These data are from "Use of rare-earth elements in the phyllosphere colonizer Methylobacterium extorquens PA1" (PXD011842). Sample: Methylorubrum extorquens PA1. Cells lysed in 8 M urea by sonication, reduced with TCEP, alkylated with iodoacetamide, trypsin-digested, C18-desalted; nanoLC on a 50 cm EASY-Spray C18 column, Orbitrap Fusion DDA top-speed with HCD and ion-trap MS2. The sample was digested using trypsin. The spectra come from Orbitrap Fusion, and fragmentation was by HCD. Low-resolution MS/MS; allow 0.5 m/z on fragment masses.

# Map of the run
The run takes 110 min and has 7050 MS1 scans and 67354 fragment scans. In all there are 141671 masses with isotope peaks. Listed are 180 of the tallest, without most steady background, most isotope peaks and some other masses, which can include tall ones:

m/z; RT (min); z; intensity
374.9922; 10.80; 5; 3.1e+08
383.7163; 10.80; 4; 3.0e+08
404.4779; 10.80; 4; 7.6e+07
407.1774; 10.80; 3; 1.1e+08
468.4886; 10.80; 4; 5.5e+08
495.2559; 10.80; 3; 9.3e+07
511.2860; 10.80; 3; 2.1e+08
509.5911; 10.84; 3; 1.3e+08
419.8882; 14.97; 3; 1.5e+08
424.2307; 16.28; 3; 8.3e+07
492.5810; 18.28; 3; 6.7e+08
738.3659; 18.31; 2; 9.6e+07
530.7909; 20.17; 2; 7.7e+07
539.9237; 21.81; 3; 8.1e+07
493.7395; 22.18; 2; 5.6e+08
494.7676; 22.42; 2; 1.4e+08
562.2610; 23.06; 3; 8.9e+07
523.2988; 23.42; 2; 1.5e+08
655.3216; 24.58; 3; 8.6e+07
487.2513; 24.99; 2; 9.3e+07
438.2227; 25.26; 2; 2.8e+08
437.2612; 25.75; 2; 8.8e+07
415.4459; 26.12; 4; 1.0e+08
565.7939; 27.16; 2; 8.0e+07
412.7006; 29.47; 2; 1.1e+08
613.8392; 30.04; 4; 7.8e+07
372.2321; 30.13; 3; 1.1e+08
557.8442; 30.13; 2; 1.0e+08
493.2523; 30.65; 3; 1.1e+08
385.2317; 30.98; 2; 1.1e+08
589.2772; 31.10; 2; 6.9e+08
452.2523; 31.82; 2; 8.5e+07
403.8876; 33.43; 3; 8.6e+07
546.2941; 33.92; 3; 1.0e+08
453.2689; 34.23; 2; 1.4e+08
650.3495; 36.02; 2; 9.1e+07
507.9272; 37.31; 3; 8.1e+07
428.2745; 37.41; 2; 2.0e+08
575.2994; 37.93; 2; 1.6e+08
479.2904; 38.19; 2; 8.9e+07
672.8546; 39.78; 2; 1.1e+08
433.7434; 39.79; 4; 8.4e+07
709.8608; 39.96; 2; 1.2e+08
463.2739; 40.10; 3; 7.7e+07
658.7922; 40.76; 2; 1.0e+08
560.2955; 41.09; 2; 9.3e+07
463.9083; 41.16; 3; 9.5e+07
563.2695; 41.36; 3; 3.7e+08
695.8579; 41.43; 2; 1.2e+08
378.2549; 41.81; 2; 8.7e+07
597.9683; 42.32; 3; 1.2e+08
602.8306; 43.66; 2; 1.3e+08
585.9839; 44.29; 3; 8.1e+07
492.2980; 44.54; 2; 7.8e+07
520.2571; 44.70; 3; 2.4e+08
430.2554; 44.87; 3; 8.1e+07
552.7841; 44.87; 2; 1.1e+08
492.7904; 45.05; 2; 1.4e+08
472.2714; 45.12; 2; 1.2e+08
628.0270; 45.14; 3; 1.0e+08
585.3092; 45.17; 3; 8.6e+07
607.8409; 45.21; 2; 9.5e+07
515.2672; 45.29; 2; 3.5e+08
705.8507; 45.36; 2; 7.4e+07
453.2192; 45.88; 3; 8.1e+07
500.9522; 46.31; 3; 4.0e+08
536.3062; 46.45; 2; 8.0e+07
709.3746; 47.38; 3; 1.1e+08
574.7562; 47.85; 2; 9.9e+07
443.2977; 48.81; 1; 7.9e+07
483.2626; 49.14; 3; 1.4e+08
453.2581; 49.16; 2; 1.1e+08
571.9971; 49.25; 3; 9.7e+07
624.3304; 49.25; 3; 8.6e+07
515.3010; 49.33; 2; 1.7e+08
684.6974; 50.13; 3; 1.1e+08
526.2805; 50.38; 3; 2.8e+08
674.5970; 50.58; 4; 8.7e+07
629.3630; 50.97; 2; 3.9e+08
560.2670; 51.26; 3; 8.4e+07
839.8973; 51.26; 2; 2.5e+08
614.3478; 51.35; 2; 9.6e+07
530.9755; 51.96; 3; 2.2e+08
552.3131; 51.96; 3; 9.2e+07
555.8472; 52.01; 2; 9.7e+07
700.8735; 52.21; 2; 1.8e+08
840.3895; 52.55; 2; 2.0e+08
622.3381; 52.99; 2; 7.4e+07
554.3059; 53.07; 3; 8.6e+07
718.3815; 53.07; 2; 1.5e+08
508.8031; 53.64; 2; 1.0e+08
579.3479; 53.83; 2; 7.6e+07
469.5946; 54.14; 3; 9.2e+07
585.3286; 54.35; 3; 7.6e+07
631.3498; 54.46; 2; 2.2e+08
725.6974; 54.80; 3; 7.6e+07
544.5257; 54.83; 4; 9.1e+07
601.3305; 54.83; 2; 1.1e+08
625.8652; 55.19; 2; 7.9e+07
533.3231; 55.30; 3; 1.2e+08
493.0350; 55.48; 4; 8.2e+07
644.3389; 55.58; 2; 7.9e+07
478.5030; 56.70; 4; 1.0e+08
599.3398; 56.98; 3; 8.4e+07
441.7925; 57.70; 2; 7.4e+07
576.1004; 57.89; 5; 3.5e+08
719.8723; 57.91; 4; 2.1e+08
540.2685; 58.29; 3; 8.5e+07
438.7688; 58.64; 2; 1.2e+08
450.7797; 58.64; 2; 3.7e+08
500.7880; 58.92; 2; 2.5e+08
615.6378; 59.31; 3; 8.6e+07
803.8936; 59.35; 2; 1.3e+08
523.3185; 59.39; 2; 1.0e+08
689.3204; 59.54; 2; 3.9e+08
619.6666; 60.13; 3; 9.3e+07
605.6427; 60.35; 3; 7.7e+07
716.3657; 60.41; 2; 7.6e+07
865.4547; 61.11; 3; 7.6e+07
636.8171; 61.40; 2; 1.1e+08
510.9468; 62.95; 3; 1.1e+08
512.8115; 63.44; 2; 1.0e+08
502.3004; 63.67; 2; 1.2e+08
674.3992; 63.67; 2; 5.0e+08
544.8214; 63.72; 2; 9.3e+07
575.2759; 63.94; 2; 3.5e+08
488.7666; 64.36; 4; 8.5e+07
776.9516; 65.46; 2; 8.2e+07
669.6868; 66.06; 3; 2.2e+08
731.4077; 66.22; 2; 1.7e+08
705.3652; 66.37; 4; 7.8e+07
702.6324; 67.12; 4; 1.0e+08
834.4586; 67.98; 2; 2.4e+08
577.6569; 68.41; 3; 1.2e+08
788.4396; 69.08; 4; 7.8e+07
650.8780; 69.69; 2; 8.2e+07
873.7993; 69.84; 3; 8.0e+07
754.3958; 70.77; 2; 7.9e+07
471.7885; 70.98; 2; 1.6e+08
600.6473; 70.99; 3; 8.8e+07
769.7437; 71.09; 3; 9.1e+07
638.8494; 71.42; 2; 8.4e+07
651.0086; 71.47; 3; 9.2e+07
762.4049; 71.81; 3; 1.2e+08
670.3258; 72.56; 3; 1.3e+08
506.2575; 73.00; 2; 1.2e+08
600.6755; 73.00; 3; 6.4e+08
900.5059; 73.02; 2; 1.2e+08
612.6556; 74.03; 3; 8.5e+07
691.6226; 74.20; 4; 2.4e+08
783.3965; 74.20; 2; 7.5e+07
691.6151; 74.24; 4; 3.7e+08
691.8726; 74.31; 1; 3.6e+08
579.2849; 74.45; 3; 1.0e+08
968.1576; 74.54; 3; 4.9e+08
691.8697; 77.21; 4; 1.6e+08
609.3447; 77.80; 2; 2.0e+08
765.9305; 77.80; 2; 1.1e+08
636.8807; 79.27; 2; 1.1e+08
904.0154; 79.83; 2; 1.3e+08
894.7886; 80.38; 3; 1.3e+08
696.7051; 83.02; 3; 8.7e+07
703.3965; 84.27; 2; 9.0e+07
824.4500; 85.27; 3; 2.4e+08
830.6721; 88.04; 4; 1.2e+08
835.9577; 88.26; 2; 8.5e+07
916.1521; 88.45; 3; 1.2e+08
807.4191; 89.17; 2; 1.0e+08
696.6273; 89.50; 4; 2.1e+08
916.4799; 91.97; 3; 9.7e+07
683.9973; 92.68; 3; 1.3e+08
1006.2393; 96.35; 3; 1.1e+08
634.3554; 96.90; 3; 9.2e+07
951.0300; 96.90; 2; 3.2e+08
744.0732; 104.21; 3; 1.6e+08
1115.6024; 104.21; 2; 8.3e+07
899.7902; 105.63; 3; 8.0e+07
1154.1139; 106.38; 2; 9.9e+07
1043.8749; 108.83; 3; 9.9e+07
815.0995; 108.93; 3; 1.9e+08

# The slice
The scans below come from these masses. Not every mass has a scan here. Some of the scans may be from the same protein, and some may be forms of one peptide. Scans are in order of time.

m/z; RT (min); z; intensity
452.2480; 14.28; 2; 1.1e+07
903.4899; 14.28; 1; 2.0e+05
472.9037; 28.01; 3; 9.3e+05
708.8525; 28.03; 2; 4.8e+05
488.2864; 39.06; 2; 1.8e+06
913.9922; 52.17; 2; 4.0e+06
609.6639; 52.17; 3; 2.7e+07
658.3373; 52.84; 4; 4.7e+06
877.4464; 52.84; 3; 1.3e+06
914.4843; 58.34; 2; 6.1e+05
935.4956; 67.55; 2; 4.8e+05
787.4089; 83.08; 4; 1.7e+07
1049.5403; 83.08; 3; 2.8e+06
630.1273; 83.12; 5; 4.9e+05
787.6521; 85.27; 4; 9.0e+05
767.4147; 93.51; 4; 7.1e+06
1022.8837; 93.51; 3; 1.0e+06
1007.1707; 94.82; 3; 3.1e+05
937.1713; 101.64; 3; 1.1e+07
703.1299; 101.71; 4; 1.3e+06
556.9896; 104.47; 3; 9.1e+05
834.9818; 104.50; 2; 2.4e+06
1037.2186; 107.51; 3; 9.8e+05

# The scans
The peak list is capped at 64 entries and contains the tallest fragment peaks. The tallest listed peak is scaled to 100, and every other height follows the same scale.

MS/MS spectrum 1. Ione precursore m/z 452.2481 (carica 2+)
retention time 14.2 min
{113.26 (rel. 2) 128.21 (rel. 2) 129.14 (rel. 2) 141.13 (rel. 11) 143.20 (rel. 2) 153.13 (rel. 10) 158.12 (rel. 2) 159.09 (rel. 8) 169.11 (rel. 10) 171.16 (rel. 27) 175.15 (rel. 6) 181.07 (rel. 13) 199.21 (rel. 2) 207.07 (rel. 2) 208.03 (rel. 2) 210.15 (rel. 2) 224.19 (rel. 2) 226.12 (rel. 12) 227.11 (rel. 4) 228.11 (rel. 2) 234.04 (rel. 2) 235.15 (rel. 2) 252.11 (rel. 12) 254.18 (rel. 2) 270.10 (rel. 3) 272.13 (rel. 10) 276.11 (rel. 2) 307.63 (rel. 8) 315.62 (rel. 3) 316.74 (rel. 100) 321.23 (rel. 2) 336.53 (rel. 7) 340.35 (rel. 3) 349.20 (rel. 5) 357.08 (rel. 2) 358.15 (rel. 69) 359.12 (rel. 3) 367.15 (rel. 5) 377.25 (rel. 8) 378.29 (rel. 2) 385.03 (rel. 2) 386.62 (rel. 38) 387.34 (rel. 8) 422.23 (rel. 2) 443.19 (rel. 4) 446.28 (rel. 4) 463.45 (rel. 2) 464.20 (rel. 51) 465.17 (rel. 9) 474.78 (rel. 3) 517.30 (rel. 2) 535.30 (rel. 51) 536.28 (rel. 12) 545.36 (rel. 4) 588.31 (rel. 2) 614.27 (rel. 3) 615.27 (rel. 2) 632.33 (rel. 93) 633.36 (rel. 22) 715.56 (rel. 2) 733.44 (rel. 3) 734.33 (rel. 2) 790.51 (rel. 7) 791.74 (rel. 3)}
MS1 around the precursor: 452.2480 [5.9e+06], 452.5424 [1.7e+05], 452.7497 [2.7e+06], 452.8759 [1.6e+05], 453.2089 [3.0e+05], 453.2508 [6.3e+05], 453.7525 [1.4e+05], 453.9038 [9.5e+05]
Peak annotations:
ion	m/z
y1 +R	175.15
y3 +TT	377.25
y4 +S	464.20
y5 +A	535.30
y6 +P	632.33
y6^2	316.74
y7 +T	733.44
y8 +G	790.51
b2 +LG	171.16
b3 +T	272.13
y4-H2O	446.28
y5-H2O	517.30
y6-H2O	614.27
b2-H2O	153.13
b3-H2O	254.18
b5-H2O	422.23
a2	143.20
y3 iso1	378.29
y4 iso1	465.17
y5 iso1	536.28
y6 iso1	633.36
Candidate: LGTPASTTR
Estimated confidence: almost certain
Protein: Serine hydroxymethyltransferase (glyA, A9VYW6, Methylorubrum extorquens)

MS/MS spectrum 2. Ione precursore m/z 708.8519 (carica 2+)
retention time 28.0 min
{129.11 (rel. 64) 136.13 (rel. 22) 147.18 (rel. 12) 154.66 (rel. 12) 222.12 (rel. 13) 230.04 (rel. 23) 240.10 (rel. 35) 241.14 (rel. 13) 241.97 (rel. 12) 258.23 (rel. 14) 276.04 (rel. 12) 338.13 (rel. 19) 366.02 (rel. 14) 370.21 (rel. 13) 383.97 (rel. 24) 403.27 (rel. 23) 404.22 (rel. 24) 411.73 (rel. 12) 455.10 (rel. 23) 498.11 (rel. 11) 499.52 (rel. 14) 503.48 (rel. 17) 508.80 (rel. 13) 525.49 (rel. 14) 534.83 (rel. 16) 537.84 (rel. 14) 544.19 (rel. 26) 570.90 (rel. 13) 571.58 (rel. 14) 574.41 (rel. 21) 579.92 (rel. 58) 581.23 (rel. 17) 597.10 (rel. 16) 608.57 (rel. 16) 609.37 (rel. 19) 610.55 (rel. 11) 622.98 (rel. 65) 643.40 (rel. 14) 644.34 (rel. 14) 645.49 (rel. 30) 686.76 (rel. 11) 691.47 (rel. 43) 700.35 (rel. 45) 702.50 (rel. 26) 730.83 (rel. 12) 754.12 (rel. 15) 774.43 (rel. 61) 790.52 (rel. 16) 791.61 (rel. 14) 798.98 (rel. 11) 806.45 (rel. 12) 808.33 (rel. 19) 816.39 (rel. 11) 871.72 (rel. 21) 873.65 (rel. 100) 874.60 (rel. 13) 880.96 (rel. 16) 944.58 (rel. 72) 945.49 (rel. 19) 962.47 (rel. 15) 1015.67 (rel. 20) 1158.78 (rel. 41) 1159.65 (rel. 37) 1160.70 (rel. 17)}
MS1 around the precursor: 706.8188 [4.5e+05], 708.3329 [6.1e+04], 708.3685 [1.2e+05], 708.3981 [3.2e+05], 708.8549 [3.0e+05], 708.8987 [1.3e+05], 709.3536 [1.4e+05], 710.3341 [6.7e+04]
Peak annotations:
ion	m/z
y1 +K	147.18
y2 +E	276.04
y3 +K	404.22
y4 +V	503.48
y5 +A	574.41
y6 +A	645.49
y7 +E	774.43
y8 +V	873.65
y9 +A	944.58
y10 +A	1015.67
y13^2 +GGD	622.98
b3 +GDG	230.04
b7	544.19
b8 +V	643.40
y1-H2O	129.11
y2-H2O	258.23
b6-H2O	455.10
y8 iso1	874.60
y9 iso1	945.49
Candidate: GDGGDAAVEAAVKEK
Estimated confidence: almost certain
Protein: Serine hydroxymethyltransferase (glyA, A9VYW6, Methylorubrum extorquens)

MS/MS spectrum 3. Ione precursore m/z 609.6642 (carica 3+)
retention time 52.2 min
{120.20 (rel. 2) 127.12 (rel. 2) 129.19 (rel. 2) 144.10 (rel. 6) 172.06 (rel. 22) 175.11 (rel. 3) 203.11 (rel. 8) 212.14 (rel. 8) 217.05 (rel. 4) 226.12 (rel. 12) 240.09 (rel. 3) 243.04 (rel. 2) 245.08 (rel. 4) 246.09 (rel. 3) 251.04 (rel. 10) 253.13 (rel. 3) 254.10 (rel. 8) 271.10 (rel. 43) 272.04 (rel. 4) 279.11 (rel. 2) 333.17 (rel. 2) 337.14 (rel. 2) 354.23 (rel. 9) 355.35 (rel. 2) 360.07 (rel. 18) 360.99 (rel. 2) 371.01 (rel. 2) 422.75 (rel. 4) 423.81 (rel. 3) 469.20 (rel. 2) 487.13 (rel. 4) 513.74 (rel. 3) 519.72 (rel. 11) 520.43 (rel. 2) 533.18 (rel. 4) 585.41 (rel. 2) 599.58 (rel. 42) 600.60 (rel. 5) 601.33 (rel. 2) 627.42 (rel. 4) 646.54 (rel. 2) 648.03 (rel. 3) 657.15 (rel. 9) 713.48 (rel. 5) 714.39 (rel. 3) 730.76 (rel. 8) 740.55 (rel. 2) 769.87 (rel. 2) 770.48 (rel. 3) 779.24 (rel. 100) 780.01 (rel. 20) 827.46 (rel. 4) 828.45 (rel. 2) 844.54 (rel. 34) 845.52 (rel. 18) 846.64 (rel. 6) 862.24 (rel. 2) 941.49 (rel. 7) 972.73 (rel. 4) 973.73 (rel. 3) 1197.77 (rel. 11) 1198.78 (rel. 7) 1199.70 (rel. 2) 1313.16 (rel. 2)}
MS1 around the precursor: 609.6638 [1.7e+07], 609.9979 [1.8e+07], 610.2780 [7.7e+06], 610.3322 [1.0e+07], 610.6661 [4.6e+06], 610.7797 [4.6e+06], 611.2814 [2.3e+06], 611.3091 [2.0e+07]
Peak annotations:
ion	m/z
y1 +R	175.11
y5	533.18
y6 +I	646.54
y8 +PT	844.54
y8^2	422.75
y9 +K	972.73
y11 +PQ	1197.77
y11^2	599.58
y12^2 +D	657.15
y14^2 +PF	779.24
y14^3	519.72
b2 +NG	172.06
b3 +V	271.10
b3-H2O	253.13
b3-NH3	254.10
a2	144.10
a3	243.04
imm. F	120.20
y8 iso1	845.52
y9 iso1	973.73
y11 iso1	1198.78
Candidate: NGVPFDPQKPTITSGIR
Estimated confidence: almost certain
Protein: Serine hydroxymethyltransferase (glyA, A9VYW6, Methylorubrum extorquens)

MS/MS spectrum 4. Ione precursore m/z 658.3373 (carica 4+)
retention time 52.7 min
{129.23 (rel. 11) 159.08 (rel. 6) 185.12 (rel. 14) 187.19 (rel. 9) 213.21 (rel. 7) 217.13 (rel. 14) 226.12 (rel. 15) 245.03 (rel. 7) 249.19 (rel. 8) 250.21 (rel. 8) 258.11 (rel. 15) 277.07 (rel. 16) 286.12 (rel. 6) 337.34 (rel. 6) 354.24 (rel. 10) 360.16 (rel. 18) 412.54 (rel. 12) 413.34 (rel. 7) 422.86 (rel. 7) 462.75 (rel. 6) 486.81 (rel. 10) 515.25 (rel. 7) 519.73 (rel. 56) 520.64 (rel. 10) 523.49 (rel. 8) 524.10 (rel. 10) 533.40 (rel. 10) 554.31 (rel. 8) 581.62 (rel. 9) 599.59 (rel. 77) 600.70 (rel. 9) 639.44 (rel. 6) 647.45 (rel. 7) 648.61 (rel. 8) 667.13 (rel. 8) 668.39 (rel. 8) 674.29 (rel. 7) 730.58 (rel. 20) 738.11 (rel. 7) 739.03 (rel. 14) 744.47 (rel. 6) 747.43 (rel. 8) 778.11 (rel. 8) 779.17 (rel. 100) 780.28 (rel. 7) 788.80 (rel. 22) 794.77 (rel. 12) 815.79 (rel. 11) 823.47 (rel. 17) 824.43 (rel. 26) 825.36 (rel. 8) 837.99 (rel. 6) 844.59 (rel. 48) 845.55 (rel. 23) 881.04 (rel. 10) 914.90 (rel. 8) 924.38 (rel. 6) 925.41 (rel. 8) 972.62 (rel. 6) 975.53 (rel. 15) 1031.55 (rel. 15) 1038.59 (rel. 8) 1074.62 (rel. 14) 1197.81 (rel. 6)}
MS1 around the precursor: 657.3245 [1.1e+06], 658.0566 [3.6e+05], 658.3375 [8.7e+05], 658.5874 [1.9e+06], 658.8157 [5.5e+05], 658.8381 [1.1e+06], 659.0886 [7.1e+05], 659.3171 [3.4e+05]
Compared with scan 3, the neutral mass is about 803.35 Da heavier. Recurring here: scan 3's y5, y8, y8^2, y9, y11, y11^2, y14^2 and y14^3. Shifted by that mass: that scan's b2 to 975.53 (b9 here), b3 to 1074.62 (b10 here).
Peak annotations:
ion	m/z
y5	533.40
y7 +TI	747.43
y8 +P	844.59
y8^2	422.86
y9 +K	972.62
y9^2	486.81
y11 +PQ	1197.81
y11^2	599.59
y14^2 +PFD	779.17
y14^3	519.73
y17^2 +N[Deamidated]GV	914.90
y21^3	778.11
y22^3 +I	815.79
b2 +AD	187.19
b9	975.53
b10 +V	1074.62
a2	159.08
y13^2 or y7-NH3	730.58
y8 iso1	845.55
Candidate: ADITC[Carbamidomethyl]NKN[Deamidated]GVPFDPQKPTITSGIR
Estimated confidence: highly likely
Could also be: ADITC[Carbamidomethyl]N[Deamidated]KNGVPFDPQKPTITSGIR (less likely)
Protein: Serine hydroxymethyltransferase (glyA, A9VYW6, Methylorubrum extorquens)

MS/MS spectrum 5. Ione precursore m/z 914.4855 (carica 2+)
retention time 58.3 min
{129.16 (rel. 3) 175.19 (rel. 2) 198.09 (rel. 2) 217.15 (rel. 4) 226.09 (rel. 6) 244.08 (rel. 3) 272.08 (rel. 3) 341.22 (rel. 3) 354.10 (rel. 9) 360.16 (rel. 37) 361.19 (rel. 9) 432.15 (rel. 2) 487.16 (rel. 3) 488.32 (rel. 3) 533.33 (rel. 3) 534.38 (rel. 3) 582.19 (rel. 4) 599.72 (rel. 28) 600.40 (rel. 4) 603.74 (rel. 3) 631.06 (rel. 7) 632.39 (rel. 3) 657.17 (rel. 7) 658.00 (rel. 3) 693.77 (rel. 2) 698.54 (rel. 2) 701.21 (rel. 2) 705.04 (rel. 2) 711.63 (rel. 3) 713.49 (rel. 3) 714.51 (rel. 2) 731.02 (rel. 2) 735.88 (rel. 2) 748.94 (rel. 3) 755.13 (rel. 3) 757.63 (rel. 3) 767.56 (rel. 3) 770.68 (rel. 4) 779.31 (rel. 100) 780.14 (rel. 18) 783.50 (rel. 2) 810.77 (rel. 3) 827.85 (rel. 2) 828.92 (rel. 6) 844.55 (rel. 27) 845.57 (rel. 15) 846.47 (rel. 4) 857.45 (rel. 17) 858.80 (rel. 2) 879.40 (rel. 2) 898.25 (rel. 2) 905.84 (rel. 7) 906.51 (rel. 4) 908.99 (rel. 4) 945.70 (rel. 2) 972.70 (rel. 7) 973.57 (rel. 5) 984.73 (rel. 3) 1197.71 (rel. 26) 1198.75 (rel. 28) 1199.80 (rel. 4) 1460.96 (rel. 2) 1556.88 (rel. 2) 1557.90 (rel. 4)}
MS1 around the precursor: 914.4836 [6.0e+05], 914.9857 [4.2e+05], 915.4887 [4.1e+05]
Peak annotations:
ion	m/z
y1 +R	175.19
y4 +SGI	432.15
y5 +T	533.33
y8 +PTI	844.55
y9 +K	972.70
y11 +PQ	1197.71
y11^2	599.72
y14 +PFD	1556.88
y14^2	779.31
y16^2 +GV	857.45
b3 +N[Deamidated]GV	272.08
a3	244.08
a4	341.22
y8 iso1	845.57
y9 iso1	973.57
Candidate: N[Deamidated]GVPFDPQKPTITSGIR
Estimated confidence: less likely
Could also be: NGVPFDPQ[Deamidated]KPTITSGIR (less likely)
Protein: Serine hydroxymethyltransferase (glyA, A9VYW6, Methylorubrum extorquens), if the peptide is right

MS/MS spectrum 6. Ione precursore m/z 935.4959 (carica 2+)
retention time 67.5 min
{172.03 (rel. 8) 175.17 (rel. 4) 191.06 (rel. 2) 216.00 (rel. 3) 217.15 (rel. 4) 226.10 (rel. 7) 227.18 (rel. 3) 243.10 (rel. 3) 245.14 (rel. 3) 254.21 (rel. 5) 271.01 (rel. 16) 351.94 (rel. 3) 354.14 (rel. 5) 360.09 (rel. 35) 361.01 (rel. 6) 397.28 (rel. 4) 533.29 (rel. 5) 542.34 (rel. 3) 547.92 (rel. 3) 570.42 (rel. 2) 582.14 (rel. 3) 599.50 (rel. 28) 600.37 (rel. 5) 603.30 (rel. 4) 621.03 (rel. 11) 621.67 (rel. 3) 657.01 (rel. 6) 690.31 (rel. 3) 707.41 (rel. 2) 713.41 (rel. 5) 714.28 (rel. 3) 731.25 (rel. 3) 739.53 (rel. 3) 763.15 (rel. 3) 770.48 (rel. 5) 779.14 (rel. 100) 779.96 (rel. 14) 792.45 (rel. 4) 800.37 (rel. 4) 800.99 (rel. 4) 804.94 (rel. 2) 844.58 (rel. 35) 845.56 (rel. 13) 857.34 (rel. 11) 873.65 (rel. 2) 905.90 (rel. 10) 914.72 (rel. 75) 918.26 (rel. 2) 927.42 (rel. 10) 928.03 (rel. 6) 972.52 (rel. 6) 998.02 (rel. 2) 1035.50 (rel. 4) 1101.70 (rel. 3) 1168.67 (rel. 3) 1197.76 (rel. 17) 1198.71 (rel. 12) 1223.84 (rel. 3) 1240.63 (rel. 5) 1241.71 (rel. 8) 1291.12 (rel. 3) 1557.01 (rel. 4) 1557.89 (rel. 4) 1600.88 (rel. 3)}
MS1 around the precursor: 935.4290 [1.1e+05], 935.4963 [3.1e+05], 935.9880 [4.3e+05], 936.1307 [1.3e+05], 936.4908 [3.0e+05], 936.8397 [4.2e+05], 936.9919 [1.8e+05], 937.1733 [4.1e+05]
Peak annotations: none
Candidate: unassigned

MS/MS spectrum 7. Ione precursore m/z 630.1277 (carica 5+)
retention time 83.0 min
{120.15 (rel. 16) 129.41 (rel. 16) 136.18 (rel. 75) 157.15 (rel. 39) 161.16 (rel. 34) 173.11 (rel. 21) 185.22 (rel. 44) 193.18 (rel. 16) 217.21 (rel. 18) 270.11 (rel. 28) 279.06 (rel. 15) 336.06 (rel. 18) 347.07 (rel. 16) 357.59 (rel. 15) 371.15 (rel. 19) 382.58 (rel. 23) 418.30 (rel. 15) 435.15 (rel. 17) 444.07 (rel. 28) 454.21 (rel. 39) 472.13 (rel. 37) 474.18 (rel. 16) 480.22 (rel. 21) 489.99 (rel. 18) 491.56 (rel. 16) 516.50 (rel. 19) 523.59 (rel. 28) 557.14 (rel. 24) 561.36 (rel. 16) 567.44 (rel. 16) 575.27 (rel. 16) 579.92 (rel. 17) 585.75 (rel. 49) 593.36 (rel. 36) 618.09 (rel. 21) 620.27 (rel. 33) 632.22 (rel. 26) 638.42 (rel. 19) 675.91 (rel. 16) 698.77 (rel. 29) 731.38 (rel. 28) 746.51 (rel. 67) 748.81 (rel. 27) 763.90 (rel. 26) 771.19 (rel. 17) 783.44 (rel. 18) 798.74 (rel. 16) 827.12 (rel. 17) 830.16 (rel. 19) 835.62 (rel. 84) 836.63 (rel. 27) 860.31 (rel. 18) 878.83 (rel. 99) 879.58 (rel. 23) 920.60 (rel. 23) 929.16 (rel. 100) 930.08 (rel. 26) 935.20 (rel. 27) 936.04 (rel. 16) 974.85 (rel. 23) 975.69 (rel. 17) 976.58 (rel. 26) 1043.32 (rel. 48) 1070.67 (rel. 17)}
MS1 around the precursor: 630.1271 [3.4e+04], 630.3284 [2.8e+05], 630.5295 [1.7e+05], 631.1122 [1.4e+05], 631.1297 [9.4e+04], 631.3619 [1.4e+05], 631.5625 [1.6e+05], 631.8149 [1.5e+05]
Peak annotations:
ion	m/z
y4	516.50
y8	974.85
y16^2	878.83
y17^2 +T	929.16
y19^2 +DI	1043.32
b2 +AL	185.22
b6	585.75
b7 +I	698.77
b6-H2O	567.44
a2	157.15
imm. Y	136.18
y8 iso1	975.69
Candidate: ALADTIISGGYDITSGGTDNHLMLVDLQKK
Estimated confidence: highly likely
Protein: Serine hydroxymethyltransferase (glyA, A9VYW6, Methylorubrum extorquens)

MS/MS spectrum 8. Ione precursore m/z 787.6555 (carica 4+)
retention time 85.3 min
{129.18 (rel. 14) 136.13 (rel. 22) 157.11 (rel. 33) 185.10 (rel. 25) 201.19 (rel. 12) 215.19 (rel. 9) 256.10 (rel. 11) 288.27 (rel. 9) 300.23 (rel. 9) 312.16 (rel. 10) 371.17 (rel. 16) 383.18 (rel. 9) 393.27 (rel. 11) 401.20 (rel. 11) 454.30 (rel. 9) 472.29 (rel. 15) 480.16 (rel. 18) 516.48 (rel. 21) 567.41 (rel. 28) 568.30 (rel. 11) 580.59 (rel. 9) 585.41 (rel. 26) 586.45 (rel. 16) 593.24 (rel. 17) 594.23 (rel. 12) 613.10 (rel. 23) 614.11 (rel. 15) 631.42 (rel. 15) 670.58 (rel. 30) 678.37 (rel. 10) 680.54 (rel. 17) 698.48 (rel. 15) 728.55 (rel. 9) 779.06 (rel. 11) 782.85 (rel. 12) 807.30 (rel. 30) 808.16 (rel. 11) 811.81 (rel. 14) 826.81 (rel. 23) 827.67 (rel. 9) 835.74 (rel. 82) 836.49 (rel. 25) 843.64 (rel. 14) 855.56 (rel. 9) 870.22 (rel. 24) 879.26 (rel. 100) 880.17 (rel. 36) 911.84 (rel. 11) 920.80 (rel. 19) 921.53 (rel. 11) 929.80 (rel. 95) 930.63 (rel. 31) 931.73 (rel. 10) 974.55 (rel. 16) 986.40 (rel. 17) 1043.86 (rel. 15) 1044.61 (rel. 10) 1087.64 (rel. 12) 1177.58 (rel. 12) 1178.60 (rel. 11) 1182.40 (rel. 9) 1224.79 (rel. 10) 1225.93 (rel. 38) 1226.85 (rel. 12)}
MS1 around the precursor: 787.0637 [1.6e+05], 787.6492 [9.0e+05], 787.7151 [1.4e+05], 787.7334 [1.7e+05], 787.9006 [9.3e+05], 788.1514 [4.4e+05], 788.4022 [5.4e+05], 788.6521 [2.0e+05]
Compared with scan 7, this peptide measures about 0.99 Da heavier. Shared peaks include that scan's b2, b6, b7, y4, y8 and y16^2.
Peak annotations:
ion	m/z
y4	516.48
y5 +D	631.42
y7 +LV	843.64
y8 +M	974.55
y10 +HL	1224.79
y10^2	613.10
y11^2 +N[Deamidated]	670.58
y15^2	835.74
y16^2 +S	879.26
y17^2 +T	929.80
y18^2 +I	986.40
y19^2 +D	1043.86
y22^2 +GGY	1182.40
y23^2 +S	1225.93
b2 +AL	185.10
b3 +A	256.10
b4 +D	371.17
b5 +T	472.29
b6 +I	585.41
b7 +I	698.48
b12	1177.58
b5-H2O	454.30
b6-H2O	567.41
a2	157.11
y9 or b22^2	1087.64
imm. Y	136.13
b6-H2O iso1	568.30
b12 iso1	1178.60
Candidate: ALADTIISGGYDITSGGTDN[Deamidated]HLMLVDLQKK
Estimated confidence: highly likely
Protein: Serine hydroxymethyltransferase (glyA, A9VYW6, Methylorubrum extorquens)

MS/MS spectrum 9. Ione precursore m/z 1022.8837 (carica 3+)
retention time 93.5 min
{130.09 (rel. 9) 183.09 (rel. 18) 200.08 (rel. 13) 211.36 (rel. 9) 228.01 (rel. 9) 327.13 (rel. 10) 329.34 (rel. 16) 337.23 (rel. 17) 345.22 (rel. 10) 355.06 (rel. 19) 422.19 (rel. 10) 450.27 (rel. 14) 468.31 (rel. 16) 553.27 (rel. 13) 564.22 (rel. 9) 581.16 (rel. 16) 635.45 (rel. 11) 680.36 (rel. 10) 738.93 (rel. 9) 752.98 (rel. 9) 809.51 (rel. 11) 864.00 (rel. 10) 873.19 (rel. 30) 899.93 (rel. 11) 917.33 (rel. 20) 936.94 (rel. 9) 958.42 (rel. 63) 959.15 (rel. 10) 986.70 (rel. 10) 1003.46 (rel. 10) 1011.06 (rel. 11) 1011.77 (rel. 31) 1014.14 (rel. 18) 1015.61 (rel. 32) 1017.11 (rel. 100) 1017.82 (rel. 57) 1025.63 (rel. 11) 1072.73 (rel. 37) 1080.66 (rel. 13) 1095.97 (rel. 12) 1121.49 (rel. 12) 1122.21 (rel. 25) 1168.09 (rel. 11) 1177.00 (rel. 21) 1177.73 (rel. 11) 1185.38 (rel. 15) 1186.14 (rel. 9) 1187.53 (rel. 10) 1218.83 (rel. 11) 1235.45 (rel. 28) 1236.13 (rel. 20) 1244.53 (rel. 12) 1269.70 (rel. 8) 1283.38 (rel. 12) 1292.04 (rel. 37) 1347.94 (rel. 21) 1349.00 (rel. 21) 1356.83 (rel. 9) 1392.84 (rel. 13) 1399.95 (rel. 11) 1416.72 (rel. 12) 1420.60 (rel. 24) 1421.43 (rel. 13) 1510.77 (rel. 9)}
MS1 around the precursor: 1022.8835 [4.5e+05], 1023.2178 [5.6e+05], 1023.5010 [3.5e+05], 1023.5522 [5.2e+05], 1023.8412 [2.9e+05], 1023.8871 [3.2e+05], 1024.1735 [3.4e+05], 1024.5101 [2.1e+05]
Peak annotations:
ion	m/z
y10	1015.61
y12 +GD	1187.53
y13 +G	1244.53
y15 +GD	1416.72
y18^2 +AEK	873.19
y20^2 +GI	958.42
y23^2 +VLD	1121.49
y25^2 +VQ	1235.45
y26^2 +I	1292.04
y29^2 +GSL	1420.60
b2 +QV	228.01
y1-NH3	130.09
b5-NH3	468.31
b15-H2O^2	752.98
b21-H2O^2	1017.82
a2	200.08
b7-NH3 or y14^2	680.36
prec-H2O^3	1017.11
Candidate: QVGSLIVQVLDGIAEKGDGGDAAVEAAVKEK
Estimated confidence: highly likely
Protein: Serine hydroxymethyltransferase (glyA, A9VYW6, Methylorubrum extorquens)

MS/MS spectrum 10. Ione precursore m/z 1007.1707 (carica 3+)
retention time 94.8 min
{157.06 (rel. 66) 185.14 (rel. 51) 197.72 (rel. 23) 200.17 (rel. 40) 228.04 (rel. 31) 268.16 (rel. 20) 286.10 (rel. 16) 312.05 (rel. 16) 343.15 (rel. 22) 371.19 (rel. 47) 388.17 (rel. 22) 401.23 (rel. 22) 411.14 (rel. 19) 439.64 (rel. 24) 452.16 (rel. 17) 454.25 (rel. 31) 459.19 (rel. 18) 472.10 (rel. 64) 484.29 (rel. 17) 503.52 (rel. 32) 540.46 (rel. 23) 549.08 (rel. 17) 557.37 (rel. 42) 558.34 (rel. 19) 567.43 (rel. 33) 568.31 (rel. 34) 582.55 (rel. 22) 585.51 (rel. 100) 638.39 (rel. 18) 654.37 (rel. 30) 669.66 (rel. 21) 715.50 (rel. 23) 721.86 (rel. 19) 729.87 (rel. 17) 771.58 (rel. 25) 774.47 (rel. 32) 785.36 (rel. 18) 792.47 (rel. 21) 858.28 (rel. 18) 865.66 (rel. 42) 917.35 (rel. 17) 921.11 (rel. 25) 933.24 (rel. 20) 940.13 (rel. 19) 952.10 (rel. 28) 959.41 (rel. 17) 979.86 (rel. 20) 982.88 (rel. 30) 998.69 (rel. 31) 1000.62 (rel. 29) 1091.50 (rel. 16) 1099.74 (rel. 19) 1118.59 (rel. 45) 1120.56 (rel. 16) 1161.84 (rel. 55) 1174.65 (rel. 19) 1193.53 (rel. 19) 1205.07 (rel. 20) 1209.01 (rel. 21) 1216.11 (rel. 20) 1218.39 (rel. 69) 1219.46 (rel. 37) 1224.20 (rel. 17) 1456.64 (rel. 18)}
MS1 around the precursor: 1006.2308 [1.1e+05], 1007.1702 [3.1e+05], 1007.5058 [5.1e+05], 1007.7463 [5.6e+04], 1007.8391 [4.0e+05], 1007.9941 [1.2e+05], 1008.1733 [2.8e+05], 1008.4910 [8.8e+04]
Compared with scan 8, this peptide measures about 128.10 Da lighter. Recurring here: scan 8's b2, b4, b5 and b6. Moved by the same mass, divided by the ion's charge: scan 8's y4 to 388.17 (y3 here), y5 to 503.52 (y4 here), y7 to 715.50 (y6 here), y10^2 to 549.08 (y9^2 here), y15^2 to 771.58 (y14^2 here).
Peak annotations:
ion	m/z
y3 +LQK	388.17
y4 +D	503.52
y6 +LV	715.50
y8 +LM	959.41
y9^2 +H	549.08
y14^2	771.58
y16^2 +TS	865.66
y18^2 +DI	979.86
y22^2	1161.84
y23^2 +I	1218.39
b2 +AL	185.14
b4 +AD	371.19
b5 +T	472.10
b6 +I	585.51
b8 +IS	785.36
b5-H2O	454.25
b6-H2O	567.43
a2	157.06
a3	228.04
a4	343.15
Candidate: ALADTIISGGYDITSGGTDN[Deamidated]HLMLVDLQK
Estimated confidence: highly likely
Protein: Serine hydroxymethyltransferase (glyA, A9VYW6, Methylorubrum extorquens)

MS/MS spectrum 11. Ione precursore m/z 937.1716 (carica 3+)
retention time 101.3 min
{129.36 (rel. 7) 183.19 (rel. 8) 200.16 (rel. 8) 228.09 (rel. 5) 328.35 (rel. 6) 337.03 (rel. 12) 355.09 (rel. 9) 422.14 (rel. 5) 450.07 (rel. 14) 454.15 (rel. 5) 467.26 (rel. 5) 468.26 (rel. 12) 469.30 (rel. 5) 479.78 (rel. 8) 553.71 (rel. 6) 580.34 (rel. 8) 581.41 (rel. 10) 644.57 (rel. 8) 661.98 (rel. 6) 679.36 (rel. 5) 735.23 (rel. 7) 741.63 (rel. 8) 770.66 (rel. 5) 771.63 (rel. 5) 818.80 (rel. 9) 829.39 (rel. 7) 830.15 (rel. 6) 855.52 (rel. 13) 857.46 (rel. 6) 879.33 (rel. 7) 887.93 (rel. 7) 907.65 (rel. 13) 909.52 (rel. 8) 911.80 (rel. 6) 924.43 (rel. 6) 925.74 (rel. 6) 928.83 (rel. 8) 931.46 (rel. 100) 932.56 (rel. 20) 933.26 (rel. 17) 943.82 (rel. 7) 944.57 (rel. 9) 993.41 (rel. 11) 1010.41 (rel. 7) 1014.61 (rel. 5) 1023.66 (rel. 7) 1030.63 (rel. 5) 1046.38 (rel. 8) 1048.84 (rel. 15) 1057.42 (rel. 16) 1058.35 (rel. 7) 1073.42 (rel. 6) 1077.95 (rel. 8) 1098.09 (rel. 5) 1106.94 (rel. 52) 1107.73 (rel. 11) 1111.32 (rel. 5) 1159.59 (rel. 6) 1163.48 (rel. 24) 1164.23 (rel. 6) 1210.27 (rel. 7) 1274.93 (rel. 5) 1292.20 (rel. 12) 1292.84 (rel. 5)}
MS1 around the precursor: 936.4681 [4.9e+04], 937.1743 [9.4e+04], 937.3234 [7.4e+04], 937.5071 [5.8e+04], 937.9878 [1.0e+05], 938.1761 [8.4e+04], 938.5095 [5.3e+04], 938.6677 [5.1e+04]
Against scan 9, the neutral mass is about 257.14 Da lighter. The peaks in common include scan 9's b2. Moved by the same mass, divided by the ion's charge: scan 9's y15 to 1159.59 (y13 here), y20^2 to 829.39 (y18^2 here), y23^2 to 993.41 (y21^2 here), y25^2 to 1106.94 (y23^2 here), y26^2 to 1163.48 (y24^2 here).
Peak annotations:
ion	m/z
y13	1159.59
y14^2 +K	644.57
y18^2	829.39
y20^2 +LD	943.82
y21^2 +V	993.41
y22^2 +Q	1057.42
y23^2 +V	1106.94
y24^2 +I	1163.48
b2 +QV	228.09
b9	924.43
b4-NH3	355.09
b5-NH3	468.26
b6-NH3	581.41
b7-H2O	679.36
b9-NH3	907.65
a2	200.16
b6-H2O or y13^2	580.34
y9-H2O or y27-H2O^3	855.52
prec-H2O^3	931.46
b5-NH3 iso1	469.30
Candidate: QVGSLIVQVLDGIAEKGDGGDAAVEAAVK
Estimated confidence: highly likely
Protein: Serine hydroxymethyltransferase (glyA, A9VYW6, Methylorubrum extorquens)

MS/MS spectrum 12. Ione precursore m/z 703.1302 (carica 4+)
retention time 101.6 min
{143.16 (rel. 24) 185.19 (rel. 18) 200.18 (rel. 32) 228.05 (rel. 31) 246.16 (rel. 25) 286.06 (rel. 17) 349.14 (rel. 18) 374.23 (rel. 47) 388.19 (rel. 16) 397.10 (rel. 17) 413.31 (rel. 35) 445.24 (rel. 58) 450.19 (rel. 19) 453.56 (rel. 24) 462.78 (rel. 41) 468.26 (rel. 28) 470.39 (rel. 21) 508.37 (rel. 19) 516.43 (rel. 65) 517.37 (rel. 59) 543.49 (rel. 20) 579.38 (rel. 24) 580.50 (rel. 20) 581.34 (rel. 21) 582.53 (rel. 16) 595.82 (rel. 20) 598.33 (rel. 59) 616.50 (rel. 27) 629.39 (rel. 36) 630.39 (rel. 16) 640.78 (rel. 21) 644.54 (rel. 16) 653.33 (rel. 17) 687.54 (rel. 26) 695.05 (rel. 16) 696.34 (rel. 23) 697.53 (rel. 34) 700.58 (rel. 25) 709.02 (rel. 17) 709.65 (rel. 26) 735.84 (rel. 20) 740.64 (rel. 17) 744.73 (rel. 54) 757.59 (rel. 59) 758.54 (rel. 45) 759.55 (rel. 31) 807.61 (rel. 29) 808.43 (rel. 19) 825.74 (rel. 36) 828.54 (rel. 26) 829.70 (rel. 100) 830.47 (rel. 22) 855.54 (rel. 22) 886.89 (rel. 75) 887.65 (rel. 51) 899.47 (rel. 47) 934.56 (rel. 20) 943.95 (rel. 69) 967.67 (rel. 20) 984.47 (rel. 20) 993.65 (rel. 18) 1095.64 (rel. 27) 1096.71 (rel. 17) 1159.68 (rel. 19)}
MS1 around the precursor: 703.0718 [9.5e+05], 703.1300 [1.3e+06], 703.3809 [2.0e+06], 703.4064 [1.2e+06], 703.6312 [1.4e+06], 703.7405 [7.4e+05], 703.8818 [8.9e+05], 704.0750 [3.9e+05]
Same neutral mass as scan 11, in a different charge state and at about the same time. Recurring here: that scan's y13, y14^2, y18^2 and y20^2.
Peak annotations:
ion	m/z
y2 +VK	246.16
y5 +EAA	517.37
y6 +V	616.50
y7 +A	687.54
y8 +A	758.54
y13	1159.68
y14^2 +K	644.54
y15^2 +E	709.02
y16^2 +A	744.73
y18^2 +GI	829.70
y19^2 +D	886.89
y20^2 +L	943.95
y20^3	629.39
b6	598.33
y9-H2O	855.54
y20-H2O^2	934.56
b8-H2O	807.61
a2	200.18
b7 or b14^2	697.53
b8-H2O iso1	808.43
Candidate: QVGSLIVQVLDGIAEKGDGGDAAVEAAVK
Estimated confidence: almost certain
Protein: Serine hydroxymethyltransferase (glyA, A9VYW6, Methylorubrum extorquens)

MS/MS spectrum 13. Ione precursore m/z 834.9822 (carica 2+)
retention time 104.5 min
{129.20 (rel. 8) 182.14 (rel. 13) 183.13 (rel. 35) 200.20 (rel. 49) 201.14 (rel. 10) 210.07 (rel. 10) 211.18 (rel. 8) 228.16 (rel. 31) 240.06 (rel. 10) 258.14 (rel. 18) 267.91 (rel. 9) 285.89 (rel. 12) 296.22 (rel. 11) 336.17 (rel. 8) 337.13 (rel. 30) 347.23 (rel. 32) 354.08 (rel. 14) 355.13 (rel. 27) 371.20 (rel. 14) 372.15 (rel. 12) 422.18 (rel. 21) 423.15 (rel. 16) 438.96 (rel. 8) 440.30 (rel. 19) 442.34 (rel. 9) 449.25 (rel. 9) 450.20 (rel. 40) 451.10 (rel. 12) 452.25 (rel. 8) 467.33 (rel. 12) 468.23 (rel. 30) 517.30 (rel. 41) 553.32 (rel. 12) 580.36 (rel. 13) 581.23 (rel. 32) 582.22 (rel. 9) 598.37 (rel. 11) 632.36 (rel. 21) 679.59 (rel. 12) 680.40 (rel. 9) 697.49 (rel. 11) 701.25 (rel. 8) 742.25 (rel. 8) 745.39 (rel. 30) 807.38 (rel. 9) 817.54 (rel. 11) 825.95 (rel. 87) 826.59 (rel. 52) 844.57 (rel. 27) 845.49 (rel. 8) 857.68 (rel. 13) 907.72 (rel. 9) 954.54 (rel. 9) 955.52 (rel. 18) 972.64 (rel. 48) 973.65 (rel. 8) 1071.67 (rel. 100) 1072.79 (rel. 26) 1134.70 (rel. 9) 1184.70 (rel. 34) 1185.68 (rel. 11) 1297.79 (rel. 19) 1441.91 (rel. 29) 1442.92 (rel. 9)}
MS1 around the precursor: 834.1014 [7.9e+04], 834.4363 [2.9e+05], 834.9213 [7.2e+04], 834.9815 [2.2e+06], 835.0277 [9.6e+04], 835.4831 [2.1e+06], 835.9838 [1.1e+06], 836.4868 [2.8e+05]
Peak annotations:
ion	m/z
y3 +AEK	347.23
y5 +GI	517.30
y6 +D	632.36
y7 +L	745.39
y8 +V	844.57
y9 +Q	972.64
y10 +V	1071.67
y11 +I	1184.70
y12 +L	1297.79
y14 +GS	1441.91
b2 +QV	228.16
b6	598.37
b7 +V	697.49
y1-H2O	129.20
y2-H2O	258.14
y4-H2O	442.34
y9-H2O	954.54
y9-NH3	955.52
b2-H2O	210.07
b4-NH3	355.13
b5-H2O	467.33
b5-NH3	468.23
b6-H2O	580.36
b7-H2O	679.59
b11-H2O	1134.70
a2	200.20
prec-H2O^2	825.95
y8 iso1	845.49
y9 iso1	973.65
y10 iso1	1072.79
y11 iso1	1185.68
y14 iso1	1442.92
Candidate: QVGSLIVQVLDGIAEK
Estimated confidence: almost certain
Protein: Serine hydroxymethyltransferase (glyA, A9VYW6, Methylorubrum extorquens)

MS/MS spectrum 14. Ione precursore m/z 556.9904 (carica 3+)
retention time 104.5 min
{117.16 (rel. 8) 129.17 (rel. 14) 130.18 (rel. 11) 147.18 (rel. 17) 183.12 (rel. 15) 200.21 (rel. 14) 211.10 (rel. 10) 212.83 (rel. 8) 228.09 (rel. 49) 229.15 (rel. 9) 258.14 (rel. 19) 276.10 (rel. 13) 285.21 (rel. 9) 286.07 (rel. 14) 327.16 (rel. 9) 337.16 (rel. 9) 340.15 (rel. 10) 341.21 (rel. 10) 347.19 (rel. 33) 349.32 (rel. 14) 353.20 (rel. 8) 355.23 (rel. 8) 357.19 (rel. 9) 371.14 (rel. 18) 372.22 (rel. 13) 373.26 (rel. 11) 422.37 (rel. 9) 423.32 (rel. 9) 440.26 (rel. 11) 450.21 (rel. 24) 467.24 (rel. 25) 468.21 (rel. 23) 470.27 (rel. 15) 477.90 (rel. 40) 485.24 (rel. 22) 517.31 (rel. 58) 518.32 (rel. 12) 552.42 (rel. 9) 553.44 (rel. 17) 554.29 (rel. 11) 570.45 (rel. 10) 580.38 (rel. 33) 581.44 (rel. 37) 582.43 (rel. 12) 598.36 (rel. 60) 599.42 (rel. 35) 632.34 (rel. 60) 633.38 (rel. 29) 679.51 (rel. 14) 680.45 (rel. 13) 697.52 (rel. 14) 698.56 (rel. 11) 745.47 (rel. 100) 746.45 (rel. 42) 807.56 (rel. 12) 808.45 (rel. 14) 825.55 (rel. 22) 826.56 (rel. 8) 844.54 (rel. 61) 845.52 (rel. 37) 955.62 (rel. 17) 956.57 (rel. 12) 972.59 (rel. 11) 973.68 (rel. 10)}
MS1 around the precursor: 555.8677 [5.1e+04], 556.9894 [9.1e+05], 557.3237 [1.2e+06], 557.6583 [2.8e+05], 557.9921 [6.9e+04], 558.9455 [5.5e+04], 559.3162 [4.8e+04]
The same neutral mass as scan 13, in a different charge state and at about the same time. The peaks in common include that scan's b2, b6, y3, y5, y6, y7, y8 and y9.
Peak annotations:
ion	m/z
y1 +K	147.18
y2 +E	276.10
y3 +A	347.19
y5 +GI	517.31
y6 +D	632.34
y7 +L	745.47
y8 +V	844.54
y9 +Q	972.59
b2 +QV	228.09
b3 +G	285.21
b5 +SL	485.24
b6 +I	598.36
b8 +VQ	825.55
y2-H2O	258.14
y9-H2O^2	477.90
b2-NH3	211.10
b5-H2O	467.24
b6-H2O	580.38
a2	200.21
b7 or b14^2	697.52
y5 iso1	518.32
y6 iso1	633.38
y7 iso1	746.45
b8 iso1	826.56
y8 iso1	845.52
Candidate: QVGSLIVQVLDGIAEK
Estimated confidence: almost certain
Protein: Serine hydroxymethyltransferase (glyA, A9VYW6, Methylorubrum extorquens)

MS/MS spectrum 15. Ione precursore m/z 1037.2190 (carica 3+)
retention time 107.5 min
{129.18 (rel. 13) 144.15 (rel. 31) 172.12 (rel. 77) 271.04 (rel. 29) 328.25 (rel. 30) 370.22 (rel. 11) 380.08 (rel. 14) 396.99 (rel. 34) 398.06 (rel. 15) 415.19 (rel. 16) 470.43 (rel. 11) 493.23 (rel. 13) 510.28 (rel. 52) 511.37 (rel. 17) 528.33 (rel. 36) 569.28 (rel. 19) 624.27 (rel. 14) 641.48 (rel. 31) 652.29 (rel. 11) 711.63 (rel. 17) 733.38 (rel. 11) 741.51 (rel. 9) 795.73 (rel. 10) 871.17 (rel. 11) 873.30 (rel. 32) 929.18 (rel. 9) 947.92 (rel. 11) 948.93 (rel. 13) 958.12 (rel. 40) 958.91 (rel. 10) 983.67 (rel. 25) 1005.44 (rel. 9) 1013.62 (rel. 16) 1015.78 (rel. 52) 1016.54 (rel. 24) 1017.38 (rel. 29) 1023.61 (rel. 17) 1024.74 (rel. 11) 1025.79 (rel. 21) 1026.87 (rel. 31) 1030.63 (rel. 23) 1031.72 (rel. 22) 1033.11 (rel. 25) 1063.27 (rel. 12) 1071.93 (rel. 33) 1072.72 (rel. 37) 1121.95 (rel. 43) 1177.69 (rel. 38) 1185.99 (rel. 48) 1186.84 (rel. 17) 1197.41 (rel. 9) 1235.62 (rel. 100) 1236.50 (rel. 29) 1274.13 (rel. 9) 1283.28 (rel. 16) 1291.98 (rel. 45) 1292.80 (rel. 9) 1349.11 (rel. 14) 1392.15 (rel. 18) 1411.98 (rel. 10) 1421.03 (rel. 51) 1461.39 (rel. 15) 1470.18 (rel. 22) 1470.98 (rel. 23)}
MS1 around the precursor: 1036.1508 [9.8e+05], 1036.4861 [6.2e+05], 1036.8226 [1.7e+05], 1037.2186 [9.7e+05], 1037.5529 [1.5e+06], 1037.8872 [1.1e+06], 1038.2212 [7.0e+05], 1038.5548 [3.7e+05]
Peak annotations:
ion	m/z
y20^2	958.12
y22^2 +LD	1071.93
y23^2 +V	1121.95
y24^2 +Q	1185.99
y26^2 +IV	1291.98
y28^2 +SL	1392.15
y30^2 +VG	1470.18
b1 +[Carbamyl]-Q	172.12
b2 +V	271.04
b3 +G	328.25
b4 +S	415.19
b5 +L	528.33
b6 +I	641.48
y1-H2O	129.18
y22-H2O^2	1063.27
b5-H2O	510.28
b11-H2O	1177.69
a1	144.15
y18^2 or y8	873.30
y21^2 or y10	1015.78
y25^2 or b12-NH3	1235.62
b5-H2O iso1	511.37
Candidate: [Carbamyl]-QVGSLIVQVLDGIAEKGDGGDAAVEAAVKEK
Estimated confidence: about even
Protein: Serine hydroxymethyltransferase (glyA, A9VYW6, Methylorubrum extorquens), if the peptide is right

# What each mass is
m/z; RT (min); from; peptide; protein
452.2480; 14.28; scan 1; LGTPASTTR; glyA
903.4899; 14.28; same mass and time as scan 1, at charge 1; LGTPASTTR; glyA
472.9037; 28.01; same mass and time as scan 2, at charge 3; GDGGDAAVEAAVKEK; glyA
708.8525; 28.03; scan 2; GDGGDAAVEAAVKEK; glyA
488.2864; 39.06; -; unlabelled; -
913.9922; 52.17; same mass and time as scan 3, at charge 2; NGVPFDPQKPTITSGIR; glyA
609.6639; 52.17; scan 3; NGVPFDPQKPTITSGIR; glyA
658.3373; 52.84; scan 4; ADITC[Carbamidomethyl]NKN[Deamidated]GVPFDPQKPTITSGIR (site uncertain); glyA
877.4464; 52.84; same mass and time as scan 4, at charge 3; ADITC[Carbamidomethyl]NKN[Deamidated]GVPFDPQKPTITSGIR (site uncertain); glyA
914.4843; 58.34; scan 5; N[Deamidated]GVPFDPQKPTITSGIR (only a guess); glyA, if the peptide is right
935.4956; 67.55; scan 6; unlabelled; -
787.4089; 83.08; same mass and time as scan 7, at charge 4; ALADTIISGGYDITSGGTDNHLMLVDLQKK; glyA
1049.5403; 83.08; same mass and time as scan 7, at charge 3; ALADTIISGGYDITSGGTDNHLMLVDLQKK; glyA
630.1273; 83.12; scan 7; ALADTIISGGYDITSGGTDNHLMLVDLQKK; glyA
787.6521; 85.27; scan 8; ALADTIISGGYDITSGGTDN[Deamidated]HLMLVDLQKK; glyA
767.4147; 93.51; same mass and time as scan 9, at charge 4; QVGSLIVQVLDGIAEKGDGGDAAVEAAVKEK; glyA
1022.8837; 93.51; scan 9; QVGSLIVQVLDGIAEKGDGGDAAVEAAVKEK; glyA
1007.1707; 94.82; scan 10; ALADTIISGGYDITSGGTDN[Deamidated]HLMLVDLQK; glyA
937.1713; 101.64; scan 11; QVGSLIVQVLDGIAEKGDGGDAAVEAAVK; glyA
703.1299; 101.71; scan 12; QVGSLIVQVLDGIAEKGDGGDAAVEAAVK; glyA
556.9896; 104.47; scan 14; QVGSLIVQVLDGIAEK; glyA
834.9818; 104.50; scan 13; QVGSLIVQVLDGIAEK; glyA
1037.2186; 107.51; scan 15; [Carbamyl]-QVGSLIVQVLDGIAEKGDGGDAAVEAAVKEK (only a guess); glyA, if the peptide is right

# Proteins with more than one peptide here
- Scans 1, 2, 3, 4, 7, 8, 9, 10, 11, 12, 13 and 14: 9 peptides of Serine hydroxymethyltransferase (glyA, A9VYW6, Methylorubrum extorquens). These scans cover residues 308-337, 351-383 and 392-422 of its 434 residues. Scans 5 and 15 may belong here too.